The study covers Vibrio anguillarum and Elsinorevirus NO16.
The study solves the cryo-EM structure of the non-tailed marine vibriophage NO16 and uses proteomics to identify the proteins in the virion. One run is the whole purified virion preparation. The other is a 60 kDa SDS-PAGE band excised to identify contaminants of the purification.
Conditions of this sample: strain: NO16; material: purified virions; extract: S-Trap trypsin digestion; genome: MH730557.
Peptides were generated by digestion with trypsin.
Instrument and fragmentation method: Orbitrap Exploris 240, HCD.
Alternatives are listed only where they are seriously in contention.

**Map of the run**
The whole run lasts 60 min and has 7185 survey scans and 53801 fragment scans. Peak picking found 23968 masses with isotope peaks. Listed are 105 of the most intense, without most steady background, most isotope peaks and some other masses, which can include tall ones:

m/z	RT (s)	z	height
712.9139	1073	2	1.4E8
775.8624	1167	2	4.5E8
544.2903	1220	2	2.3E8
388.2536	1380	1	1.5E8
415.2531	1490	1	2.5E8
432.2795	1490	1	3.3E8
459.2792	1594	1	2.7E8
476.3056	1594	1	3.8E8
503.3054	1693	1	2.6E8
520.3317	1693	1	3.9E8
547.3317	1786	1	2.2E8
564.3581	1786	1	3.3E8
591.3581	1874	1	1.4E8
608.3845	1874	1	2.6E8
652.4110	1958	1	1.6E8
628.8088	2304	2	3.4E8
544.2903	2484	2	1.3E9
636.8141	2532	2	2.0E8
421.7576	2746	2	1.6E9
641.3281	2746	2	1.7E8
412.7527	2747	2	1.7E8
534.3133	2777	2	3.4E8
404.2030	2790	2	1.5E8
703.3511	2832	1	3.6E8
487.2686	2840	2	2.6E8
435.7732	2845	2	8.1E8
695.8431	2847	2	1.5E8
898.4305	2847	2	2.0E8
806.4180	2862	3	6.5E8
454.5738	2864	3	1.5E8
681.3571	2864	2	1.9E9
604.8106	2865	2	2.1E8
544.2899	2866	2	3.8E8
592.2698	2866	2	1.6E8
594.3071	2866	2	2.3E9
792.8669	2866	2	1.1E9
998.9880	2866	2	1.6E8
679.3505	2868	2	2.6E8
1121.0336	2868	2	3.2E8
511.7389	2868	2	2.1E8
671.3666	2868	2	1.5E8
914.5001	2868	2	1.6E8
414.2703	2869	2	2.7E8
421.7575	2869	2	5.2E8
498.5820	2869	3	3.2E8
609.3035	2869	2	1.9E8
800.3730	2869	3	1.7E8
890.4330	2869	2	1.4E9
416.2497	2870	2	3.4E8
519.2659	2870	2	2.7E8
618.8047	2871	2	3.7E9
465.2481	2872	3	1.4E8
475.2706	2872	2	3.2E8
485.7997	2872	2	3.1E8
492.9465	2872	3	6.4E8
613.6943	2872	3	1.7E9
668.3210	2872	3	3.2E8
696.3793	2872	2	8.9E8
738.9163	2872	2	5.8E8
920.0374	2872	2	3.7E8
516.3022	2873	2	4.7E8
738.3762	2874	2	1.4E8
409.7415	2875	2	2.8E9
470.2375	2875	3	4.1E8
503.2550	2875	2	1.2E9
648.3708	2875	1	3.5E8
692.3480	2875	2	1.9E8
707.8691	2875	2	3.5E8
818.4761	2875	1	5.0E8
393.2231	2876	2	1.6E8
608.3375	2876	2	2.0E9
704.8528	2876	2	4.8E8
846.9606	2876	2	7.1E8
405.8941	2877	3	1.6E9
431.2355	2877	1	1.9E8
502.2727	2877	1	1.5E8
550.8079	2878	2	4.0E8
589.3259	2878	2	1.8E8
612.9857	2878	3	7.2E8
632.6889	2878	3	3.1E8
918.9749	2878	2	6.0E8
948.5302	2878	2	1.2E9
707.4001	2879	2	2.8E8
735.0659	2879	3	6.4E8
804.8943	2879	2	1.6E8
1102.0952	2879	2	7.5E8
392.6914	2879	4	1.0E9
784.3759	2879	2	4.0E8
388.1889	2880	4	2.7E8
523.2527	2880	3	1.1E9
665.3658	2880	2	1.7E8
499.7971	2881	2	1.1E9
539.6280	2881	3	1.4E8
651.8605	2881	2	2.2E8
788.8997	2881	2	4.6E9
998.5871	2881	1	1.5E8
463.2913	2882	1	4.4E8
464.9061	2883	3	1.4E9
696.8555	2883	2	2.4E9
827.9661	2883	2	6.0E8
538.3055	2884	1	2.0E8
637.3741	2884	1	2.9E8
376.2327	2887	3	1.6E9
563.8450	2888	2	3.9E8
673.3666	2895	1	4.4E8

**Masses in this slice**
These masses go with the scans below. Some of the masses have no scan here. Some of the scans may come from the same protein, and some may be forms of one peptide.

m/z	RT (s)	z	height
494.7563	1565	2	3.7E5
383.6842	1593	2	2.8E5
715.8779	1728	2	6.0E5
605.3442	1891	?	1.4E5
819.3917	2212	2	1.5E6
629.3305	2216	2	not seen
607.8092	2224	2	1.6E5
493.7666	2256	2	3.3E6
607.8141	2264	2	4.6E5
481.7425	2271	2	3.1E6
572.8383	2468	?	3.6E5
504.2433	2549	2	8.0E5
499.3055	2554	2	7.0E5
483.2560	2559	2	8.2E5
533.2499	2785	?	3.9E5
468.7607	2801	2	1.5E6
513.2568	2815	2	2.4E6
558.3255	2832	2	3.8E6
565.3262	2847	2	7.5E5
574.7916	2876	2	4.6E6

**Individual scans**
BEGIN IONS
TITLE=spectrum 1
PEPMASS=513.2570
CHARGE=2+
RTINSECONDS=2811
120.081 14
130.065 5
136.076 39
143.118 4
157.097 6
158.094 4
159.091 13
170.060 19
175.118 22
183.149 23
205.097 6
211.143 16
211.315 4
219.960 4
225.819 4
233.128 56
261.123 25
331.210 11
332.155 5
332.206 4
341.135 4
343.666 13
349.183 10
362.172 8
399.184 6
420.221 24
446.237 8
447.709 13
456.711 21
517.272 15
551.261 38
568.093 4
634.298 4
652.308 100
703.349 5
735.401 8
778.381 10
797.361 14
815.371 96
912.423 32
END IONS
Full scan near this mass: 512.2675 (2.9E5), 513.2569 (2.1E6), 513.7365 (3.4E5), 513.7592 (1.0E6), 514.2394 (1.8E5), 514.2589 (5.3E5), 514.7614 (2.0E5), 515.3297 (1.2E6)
Peak identities: 175.118 y1 +R, 349.183 y3 +SS, 420.221 y4 +A, 551.261 y5 +M, 652.308 y6 +T, 815.371 y7 +Y, 912.423 y8 +P, 456.711 y8++, 211.143 b2 +LP, 158.094 y1-NH3, 332.155 y3-NH3, 634.298 y6-H2O, 797.361 y7-H2O, 399.184 y7-H2O++, 447.709 y8-H2O++, 183.149 a2, 233.128 internal PY-CO, 261.123 internal PY, 362.172 internal PYT, 136.076 Imm-Y
Proposed sequence: LPYTMASSR, 99%
Source protein: Type VI secretion system contractile sheath large subunit (tssC, A0AAW4AG65)

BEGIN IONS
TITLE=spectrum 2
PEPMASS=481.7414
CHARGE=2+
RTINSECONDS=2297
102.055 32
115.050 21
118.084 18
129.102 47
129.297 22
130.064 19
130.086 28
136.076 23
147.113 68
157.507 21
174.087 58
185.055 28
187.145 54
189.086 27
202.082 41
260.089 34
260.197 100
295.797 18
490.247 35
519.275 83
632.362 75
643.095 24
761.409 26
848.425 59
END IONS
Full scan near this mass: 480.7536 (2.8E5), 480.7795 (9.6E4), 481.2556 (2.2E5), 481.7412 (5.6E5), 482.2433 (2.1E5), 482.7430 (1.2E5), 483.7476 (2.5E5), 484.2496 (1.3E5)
Peak identities: 147.113 y1 +K, 260.197 y2 +L, 519.275 y5 +GSD, 632.362 y6 +L, 761.409 y7 +E, 202.082 b2 +NS, 129.102 y1-H2O, 130.086 y1-NH3, 185.055 b2-NH3, 174.087 a2, 260.089 internal GSD, 102.055 Imm-E
Proposed sequence: NSELGSDLK, 99%
Source protein: Type VI secretion system contractile sheath large subunit (tssC, A0AAW4AG65)

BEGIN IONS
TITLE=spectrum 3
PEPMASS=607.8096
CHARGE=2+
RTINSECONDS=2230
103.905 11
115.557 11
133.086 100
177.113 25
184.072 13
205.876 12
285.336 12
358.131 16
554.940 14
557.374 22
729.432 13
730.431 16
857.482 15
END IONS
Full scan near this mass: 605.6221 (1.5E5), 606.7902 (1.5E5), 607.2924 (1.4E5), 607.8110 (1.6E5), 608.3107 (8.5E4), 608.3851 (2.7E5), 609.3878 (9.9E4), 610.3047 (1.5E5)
Peak identities: 557.374 y5, 729.432 y7 +GD, 857.482 y8 +Q, 358.131 b3 +NNE
Proposed sequence: NNEQGDVAIVR, 90%
Source protein: oxoglutarate dehydrogenase (succinyl-transferring) (sucA, A0ABR9Z251)

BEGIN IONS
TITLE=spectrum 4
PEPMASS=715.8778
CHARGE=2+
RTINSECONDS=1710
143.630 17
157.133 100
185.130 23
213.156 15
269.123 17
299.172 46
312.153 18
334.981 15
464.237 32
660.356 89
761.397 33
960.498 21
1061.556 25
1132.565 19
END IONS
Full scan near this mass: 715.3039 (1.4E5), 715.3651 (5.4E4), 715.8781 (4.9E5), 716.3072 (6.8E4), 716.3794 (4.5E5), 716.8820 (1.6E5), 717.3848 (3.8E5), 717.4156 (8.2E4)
Peak identities: 464.237 y4, 660.356 y6 +PV, 761.397 y7 +T, 960.498 y9 +AQ, 1061.556 y10 +T, 1132.565 y11 +A, 185.130 b2 +AI, 299.172 b3 +N, 157.133 a2, 312.153 internal PVD
Proposed sequence: AINATAQTPVDTTK, 99%
Source protein: Type VI secretion system contractile sheath large subunit (tssC, A0AAW4AG65)

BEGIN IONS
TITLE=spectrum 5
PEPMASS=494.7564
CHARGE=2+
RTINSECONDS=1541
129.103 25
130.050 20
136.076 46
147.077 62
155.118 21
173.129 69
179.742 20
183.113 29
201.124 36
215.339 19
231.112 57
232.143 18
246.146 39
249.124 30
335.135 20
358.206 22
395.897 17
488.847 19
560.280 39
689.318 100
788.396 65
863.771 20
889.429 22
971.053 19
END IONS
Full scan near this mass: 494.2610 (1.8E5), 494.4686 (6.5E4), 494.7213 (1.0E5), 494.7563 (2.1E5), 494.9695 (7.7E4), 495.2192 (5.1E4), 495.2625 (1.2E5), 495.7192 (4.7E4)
Peak identities: 232.143 y2 +GR, 560.280 y5 +EQA, 689.318 y6 +E, 788.396 y7 +V, 889.429 y8 +T, 201.124 b2 +VT, 183.113 b2-H2O, 173.129 a2
Proposed sequence: VTVEEQAGR, 99%
Source protein: Type VI secretion system contractile sheath large subunit (tssC, A0AAW4AG65)

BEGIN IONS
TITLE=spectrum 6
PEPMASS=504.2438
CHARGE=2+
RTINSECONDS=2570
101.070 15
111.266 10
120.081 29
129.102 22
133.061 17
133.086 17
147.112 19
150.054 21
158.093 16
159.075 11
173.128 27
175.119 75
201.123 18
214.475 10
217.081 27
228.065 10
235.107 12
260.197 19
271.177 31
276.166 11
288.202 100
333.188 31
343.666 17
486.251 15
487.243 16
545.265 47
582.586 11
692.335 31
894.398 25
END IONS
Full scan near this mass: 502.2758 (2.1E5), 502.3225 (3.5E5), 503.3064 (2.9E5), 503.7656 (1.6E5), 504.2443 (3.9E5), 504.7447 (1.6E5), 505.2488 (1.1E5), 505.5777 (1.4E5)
Peak identities: 175.119 y1 +R, 333.188 y3 +SA, 545.265 y5 +PD, 692.335 y6 +F, 894.398 y8 +SD, 201.123 b2 +LS, 158.093 y1-NH3, 173.128 a2, 159.075 internal SA, 120.081 Imm-F
Proposed sequence: LSDFPDSAR, 99%
Source protein: NAD-glutamate dehydrogenase (PL14_17860, A0ABD4QZ63)

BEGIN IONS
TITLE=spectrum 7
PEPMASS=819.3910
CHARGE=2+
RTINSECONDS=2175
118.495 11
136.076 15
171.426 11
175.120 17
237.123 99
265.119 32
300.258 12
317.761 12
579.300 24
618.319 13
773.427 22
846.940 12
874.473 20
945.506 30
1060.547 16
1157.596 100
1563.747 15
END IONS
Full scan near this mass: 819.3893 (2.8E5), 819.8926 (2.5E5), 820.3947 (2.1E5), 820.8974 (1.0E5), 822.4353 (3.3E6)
Peak identities: 175.120 y1 +R, 773.427 y8, 874.473 y9 +T, 945.506 y10 +A, 1060.547 y11 +D, 1157.596 y12 +P, 579.300 y12++, 265.119 b2 +TY, 237.123 a2, 136.076 Imm-Y
Proposed sequence: TYTDPDATANAAISAR, 90%
Source protein: Type VI secretion system contractile sheath large subunit (tssC, A0AAW4AG65)

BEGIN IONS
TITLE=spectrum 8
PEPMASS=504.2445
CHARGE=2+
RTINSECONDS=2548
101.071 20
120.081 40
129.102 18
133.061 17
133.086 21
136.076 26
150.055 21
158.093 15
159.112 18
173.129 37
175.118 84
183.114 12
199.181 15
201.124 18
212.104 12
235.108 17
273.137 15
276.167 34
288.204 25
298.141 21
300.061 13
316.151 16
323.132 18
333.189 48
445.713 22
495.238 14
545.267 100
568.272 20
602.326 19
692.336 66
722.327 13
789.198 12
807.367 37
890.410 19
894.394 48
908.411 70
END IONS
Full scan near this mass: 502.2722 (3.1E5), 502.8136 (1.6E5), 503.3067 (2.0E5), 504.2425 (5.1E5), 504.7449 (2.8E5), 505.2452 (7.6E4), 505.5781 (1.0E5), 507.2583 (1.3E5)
The same precursor as scan 6 and at about the same time. Recurring here: that scan's b2, y1, y3, y5, y6 and y8.
Peak identities: 175.118 y1 +R, 333.189 y3 +SA, 545.267 y5 +PD, 273.137 y5++, 692.336 y6 +F, 807.367 y7 +D, 894.394 y8 +S, 201.124 b2 +LS, 316.151 b3 +D, 158.093 y1-NH3, 183.114 b2-H2O, 298.141 b3-H2O, 173.129 a2, 495.238 p-H2O++, 120.081 Imm-F
Proposed sequence: LSDFPDSAR, 99%
Source protein: NAD-glutamate dehydrogenase (PL14_17860, A0ABD4QZ63)

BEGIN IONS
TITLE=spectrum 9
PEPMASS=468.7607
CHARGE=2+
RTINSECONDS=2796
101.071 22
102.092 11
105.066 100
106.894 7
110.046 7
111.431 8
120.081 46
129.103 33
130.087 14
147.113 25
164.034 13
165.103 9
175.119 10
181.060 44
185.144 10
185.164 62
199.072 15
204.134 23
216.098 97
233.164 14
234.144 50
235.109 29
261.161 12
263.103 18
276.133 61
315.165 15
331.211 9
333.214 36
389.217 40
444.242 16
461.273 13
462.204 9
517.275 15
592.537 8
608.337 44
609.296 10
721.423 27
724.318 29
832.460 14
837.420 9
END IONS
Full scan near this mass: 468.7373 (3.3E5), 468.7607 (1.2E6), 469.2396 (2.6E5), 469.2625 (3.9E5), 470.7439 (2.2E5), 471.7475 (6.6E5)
Peak identities: none
Proposed sequence: not identified

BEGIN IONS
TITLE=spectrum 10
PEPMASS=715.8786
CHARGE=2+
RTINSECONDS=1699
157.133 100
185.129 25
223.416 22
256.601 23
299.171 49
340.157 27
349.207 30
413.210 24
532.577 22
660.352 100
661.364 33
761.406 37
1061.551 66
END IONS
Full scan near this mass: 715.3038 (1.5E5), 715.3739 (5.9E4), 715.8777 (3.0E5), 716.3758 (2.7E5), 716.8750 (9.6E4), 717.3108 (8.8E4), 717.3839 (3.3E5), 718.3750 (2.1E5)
The same precursor as scan 4 and at about the same time. The peaks in common include that scan's b2, b3, y6, y7 and y10.
Peak identities: 349.207 y3 +TTK, 660.352 y6 +PVD, 761.406 y7 +T, 1061.551 y10 +TAQ, 185.129 b2 +AI, 299.171 b3 +N, 157.133 a2
Proposed sequence: AINATAQTPVDTTK, 90%
Source protein: Type VI secretion system contractile sheath large subunit (tssC, A0AAW4AG65)

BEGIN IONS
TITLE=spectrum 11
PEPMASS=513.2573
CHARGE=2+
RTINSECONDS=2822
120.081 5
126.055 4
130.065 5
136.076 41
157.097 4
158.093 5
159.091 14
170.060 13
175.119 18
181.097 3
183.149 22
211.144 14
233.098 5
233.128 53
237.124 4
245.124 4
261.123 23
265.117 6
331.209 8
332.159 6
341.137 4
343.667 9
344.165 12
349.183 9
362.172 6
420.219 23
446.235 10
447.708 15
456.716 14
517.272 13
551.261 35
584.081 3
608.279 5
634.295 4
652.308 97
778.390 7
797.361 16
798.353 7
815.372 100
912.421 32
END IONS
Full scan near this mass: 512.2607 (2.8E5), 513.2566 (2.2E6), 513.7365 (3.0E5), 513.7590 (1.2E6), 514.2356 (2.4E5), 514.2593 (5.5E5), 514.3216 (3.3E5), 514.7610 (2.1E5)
Same precursor as scan 1 and at about the same time. Recurring here: scan 1's y1, y3, y4, y5, y6, y7, y8 and y8++.
Peak identities: 175.119 y1 +R, 349.183 y3 +SS, 420.219 y4 +A, 551.261 y5 +M, 652.308 y6 +T, 815.372 y7 +Y, 912.421 y8 +P, 456.716 y8++, 211.144 b2 +LP, 158.093 y1-NH3, 245.124 y2-NH3, 332.159 y3-NH3, 634.295 y6-H2O, 797.361 y7-H2O, 447.708 y8-H2O++, 183.149 a2, 233.128 internal PY-CO, 237.124 internal YT-CO, 261.123 internal PY, 265.117 internal YT, 362.172 internal PYT, 136.076 Imm-Y
Proposed sequence: LPYTMASSR, 99%
Source protein: Type VI secretion system contractile sheath large subunit (tssC, A0AAW4AG65)

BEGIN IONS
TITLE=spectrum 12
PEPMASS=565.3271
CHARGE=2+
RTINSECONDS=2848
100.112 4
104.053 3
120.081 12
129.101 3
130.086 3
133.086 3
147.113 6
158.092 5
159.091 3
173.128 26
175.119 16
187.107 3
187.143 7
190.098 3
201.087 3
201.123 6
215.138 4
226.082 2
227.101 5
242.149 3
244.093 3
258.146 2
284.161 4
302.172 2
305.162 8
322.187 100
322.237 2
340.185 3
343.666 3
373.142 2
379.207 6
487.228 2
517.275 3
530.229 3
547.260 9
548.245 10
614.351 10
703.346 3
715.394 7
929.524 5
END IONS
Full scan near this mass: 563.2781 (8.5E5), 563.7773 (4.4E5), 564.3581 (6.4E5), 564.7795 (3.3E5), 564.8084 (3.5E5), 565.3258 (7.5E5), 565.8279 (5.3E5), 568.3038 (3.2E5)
Peak identities: 147.113 y1 +K, 614.351 y5, 715.394 y6 +T, 929.524 y8 +TL, 201.123 b2 +SI, 302.172 b3 +T, 129.101 y1-H2O, 130.086 y1-NH3, 258.146 y2-NH3, 284.161 b3-H2O, 173.128 a2, 340.185 internal PEI
Proposed sequence: SITLTPEIQK, 90%
Source protein: NAD-glutamate dehydrogenase (PL14_17860, A0ABD4QZ63)

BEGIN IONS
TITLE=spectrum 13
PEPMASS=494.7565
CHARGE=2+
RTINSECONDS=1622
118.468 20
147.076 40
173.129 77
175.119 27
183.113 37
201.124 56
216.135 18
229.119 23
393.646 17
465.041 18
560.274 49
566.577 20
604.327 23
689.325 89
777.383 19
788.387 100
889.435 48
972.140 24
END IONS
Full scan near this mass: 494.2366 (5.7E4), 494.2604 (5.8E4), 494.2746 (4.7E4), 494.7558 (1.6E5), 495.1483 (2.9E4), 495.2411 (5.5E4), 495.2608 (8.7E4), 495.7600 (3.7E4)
The same precursor as scan 5. The peaks in common include scan 5's b2, y5, y6, y7 and y8.
Peak identities: 175.119 y1 +R, 560.274 y5, 689.325 y6 +E, 788.387 y7 +V, 889.435 y8 +T, 201.124 b2 +VT, 183.113 b2-H2O, 173.129 a2, 229.119 internal VE
Proposed sequence: VTVEEQAGR, 99%
Source protein: Type VI secretion system contractile sheath large subunit (tssC, A0AAW4AG65)

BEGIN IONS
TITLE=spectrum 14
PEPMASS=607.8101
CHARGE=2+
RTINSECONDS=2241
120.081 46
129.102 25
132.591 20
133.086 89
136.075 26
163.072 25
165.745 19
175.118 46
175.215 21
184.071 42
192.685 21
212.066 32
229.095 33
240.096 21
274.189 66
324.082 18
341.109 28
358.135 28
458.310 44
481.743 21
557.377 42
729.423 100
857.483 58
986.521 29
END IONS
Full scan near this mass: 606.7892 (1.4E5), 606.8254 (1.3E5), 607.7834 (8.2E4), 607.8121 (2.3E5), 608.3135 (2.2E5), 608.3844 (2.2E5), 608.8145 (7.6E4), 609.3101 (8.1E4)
The same precursor as scan 3 and at about the same time. Shared peaks include scan 3's b3, y5, y7 and y8.
Peak identities: 175.118 y1 +R, 274.189 y2 +V, 458.310 y4 +AI, 557.377 y5 +V, 729.423 y7 +GD, 857.483 y8 +Q, 986.521 y9 +E, 229.095 b2 +NN, 358.135 b3 +E, 212.066 b2-NH3, 341.109 b3-NH3
Proposed sequence: NNEQGDVAIVR, 99%
Source protein: oxoglutarate dehydrogenase (succinyl-transferring) (sucA, A0ABR9Z251)

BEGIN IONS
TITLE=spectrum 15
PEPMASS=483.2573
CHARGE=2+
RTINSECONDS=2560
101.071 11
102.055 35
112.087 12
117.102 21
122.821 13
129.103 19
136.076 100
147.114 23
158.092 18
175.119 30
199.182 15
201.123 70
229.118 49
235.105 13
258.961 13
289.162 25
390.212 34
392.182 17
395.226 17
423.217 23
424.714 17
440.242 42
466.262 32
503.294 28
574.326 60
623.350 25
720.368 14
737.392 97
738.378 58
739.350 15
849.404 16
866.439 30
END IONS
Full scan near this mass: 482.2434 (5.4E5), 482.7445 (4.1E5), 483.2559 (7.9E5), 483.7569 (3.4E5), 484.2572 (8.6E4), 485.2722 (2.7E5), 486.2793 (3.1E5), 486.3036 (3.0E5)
Peak identities: 175.119 y1 +R, 289.162 y3 +GG, 390.212 y4 +T, 503.294 y5 +L, 574.326 y6 +A, 737.392 y7 +Y, 866.439 y8 +E, 229.118 b2 +VE, 392.182 b3 +Y, 158.092 y1-NH3, 720.368 y7-NH3, 849.404 y8-NH3, 424.714 y8-H2O++, 201.123 a2, 102.055 Imm-E, 112.087 Imm-R-NH3, 136.076 Imm-Y
Proposed sequence: VEYALTGGR, 99%
Source protein: NAD-glutamate dehydrogenase (PL14_17860, A0ABD4QZ63)

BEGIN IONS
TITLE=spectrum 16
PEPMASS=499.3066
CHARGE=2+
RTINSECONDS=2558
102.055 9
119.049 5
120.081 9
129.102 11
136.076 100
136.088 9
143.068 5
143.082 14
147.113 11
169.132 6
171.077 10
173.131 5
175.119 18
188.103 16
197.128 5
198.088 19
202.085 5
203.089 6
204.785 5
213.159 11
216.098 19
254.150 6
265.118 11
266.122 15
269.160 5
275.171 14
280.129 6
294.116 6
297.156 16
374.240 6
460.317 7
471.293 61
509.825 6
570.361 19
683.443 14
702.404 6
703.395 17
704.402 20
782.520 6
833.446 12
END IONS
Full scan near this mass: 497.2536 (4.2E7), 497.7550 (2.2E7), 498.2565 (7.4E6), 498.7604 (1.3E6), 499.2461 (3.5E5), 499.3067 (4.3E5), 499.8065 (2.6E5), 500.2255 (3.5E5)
Peak identities: 147.113 y1 +K, 275.171 y3 +GA, 374.240 y4 +V, 471.293 y5 +P, 570.361 y6 +V, 683.443 y7 +I, 782.520 y8 +V, 216.098 b2 +NT, 129.102 y1-H2O, 198.088 b2-H2O, 297.156 b3-H2O, 188.103 a2, 254.150 internal PVG
Proposed sequence: NTVIVPVGAK, 99%
Source protein: NAD-glutamate dehydrogenase (PL14_17860, A0ABD4QZ63)

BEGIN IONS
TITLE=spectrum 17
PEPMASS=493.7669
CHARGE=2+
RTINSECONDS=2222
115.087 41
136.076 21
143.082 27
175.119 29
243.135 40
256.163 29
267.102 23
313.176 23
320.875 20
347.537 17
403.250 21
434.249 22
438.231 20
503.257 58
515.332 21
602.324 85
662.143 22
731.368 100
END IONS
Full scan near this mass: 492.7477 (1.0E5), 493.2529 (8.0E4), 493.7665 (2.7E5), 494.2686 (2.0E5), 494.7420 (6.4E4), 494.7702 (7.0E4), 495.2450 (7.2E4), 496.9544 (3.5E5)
Peak identities: 175.119 y1 +R, 503.257 y4 +AEQ, 602.324 y5 +V, 731.368 y6 +E, 143.082 b2 +AA, 256.163 b3 +L, 115.087 a2, 243.135 internal LE
Proposed sequence: AALEVAEQR, 99%
Source protein: Small ribosomal subunit protein uS4 (rpsD, A0A191W6K0)

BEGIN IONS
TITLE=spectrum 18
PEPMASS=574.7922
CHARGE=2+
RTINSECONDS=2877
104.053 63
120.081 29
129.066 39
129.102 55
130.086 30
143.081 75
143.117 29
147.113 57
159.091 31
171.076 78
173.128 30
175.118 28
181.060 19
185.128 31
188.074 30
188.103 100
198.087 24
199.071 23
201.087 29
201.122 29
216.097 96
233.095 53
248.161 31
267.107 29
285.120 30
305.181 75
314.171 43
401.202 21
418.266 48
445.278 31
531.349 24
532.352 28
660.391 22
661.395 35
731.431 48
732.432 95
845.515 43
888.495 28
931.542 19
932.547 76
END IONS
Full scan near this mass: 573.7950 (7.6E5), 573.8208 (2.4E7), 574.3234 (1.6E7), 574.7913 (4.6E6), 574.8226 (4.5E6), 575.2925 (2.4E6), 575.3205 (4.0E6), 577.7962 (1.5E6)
Peak identities: 147.113 y1 +K, 445.278 y4 +GLQ, 888.495 y8, 129.102 y1-H2O, 130.086 y1-NH3, 233.095 a2, 104.053 Imm-M, 159.091 Imm-W
Proposed sequence: MEGSWLGLQK, 90%
Source protein: Type VI secretion system contractile sheath large subunit (tssC, A0AAW4AG65)

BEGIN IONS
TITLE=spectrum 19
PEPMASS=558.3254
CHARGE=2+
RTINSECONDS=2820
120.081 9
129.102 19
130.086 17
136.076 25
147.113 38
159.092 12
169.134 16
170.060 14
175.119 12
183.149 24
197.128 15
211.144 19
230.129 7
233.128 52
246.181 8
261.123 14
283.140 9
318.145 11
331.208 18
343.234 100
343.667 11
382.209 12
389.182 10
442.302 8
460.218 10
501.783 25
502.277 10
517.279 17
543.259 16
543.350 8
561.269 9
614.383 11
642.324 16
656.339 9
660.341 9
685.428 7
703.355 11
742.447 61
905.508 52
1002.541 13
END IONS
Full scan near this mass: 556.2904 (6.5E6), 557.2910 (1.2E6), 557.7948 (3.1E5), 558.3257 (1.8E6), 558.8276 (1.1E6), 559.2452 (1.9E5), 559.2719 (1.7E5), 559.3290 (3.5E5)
Peak identities: 147.113 y1 +K, 246.181 y2 +V, 343.234 y3 +P, 442.302 y4 +V, 543.350 y5 +T, 614.383 y6 +A, 685.428 y7 +A, 742.447 y8 +G, 905.508 y9 +Y, 501.783 y10++ +P, 211.144 b2 +LP, 129.102 y1-H2O, 130.086 y1-NH3, 656.339 b7-H2O, 183.149 a2, 169.134 internal VP-CO, 197.128 internal VP, 233.128 internal PY-CO, 261.123 internal PY, 318.145 internal PYG, 389.182 internal PYGA, 460.218 internal PYGAA, 561.269 internal PYGAAT, 136.076 Imm-Y
Proposed sequence: LPYGAATVPVK, 99%
Source protein: Type VI secretion system contractile sheath large subunit (tssC, A0AAW4AG65)

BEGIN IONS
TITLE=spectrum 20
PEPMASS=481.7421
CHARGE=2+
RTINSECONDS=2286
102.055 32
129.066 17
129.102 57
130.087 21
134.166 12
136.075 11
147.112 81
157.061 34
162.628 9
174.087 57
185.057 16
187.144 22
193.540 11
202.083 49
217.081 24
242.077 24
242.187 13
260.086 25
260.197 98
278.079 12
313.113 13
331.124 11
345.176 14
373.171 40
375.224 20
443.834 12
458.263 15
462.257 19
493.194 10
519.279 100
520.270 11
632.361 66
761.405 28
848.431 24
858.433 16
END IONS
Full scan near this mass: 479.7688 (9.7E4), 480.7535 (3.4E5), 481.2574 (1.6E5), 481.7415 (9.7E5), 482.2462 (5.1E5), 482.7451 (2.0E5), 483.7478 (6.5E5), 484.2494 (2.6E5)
The same precursor as scan 2 and at about the same time. Recurring here: scan 2's b2, y1, y2, y5, y6 and y7.
Peak identities: 147.112 y1 +K, 260.197 y2 +L, 375.224 y3 +D, 462.257 y4 +S, 519.279 y5 +G, 632.361 y6 +L, 761.405 y7 +E, 848.431 y8 +S, 202.083 b2 +NS, 331.124 b3 +E, 129.102 y1-H2O, 130.087 y1-NH3, 242.187 y2-H2O, 185.057 b2-NH3, 313.113 b3-H2O, 174.087 a2, 217.081 internal SE, 242.077 internal GSD-H2O, 260.086 internal GSD, 373.171 internal LGSD, 102.055 Imm-E
Proposed sequence: NSELGSDLK, 99%
Source protein: Type VI secretion system contractile sheath large subunit (tssC, A0AAW4AG65)

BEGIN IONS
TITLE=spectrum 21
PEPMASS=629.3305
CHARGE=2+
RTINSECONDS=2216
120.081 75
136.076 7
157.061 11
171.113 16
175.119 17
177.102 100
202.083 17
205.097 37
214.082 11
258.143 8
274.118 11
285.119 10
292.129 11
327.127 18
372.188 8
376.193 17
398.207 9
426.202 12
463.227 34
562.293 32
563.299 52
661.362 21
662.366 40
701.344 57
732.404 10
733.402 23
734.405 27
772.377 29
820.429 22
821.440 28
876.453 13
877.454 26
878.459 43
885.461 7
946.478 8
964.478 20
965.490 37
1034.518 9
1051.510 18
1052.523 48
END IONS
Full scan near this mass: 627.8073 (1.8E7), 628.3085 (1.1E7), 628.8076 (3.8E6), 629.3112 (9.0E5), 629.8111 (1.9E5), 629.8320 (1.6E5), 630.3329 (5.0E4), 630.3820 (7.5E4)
Peak identities: 701.344 y6, 772.377 y7 +A, 885.461 y8 +L, 171.113 b2 +IG, 258.143 b3 +S, 372.188 b4 +N, 964.478 b10-NH3, 965.490 b10-NH3 isotope
Proposed sequence: IGSNLAPNDVEK isolated at M+1, 80%
Source protein: Type VI secretion system contractile sheath large subunit (tssC, A0AAW4AG65), if the peptide is right

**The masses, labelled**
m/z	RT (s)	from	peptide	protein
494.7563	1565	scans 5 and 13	VTVEEQAGR	tssC
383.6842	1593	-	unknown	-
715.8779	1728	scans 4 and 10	AINATAQTPVDTTK	tssC
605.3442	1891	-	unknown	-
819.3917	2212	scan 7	TYTDPDATANAAISAR	tssC
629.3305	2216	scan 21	IGSNLAPNDVEK isolated at M+1 (uncertain)	tssC, if the peptide is right
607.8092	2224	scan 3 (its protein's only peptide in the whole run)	NNEQGDVAIVR	sucA (rests on one peptide)
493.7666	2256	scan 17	AALEVAEQR	rpsD
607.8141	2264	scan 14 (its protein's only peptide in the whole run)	NNEQGDVAIVR	sucA (rests on one peptide)
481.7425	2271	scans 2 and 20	NSELGSDLK	tssC
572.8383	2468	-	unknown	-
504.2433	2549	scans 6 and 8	LSDFPDSAR	NAD-glutamate dehydrogenase (A0ABD4QZ63)
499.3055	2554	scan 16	NTVIVPVGAK	NAD-glutamate dehydrogenase (A0ABD4QZ63)
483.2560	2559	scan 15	VEYALTGGR	NAD-glutamate dehydrogenase (A0ABD4QZ63)
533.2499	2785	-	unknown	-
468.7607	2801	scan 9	unknown	-
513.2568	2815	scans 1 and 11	LPYTMASSR	tssC
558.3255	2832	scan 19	LPYGAATVPVK	tssC
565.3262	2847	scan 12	SITLTPEIQK	NAD-glutamate dehydrogenase (A0ABD4QZ63)
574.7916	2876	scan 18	MEGSWLGLQK	tssC

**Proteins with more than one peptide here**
- Scans 1, 2, 4, 5, 7, 10, 11, 13, 18, 19 and 20: 7 peptides of Type VI secretion system contractile sheath large subunit (tssC, A0AAW4AG65). These scans cover residues 25-38, 90-99, 103-111, 245-255, 376-400 and 454-462 of its 493 residues. Scan 21 may belong here too.
- Scans 6, 8, 12, 15 and 16: 4 peptides of NAD-glutamate dehydrogenase (PL14_17860, A0ABD4QZ63). These scans cover residues 270-278, 836-845, 1056-1065 and 1144-1152 of its 1613 residues.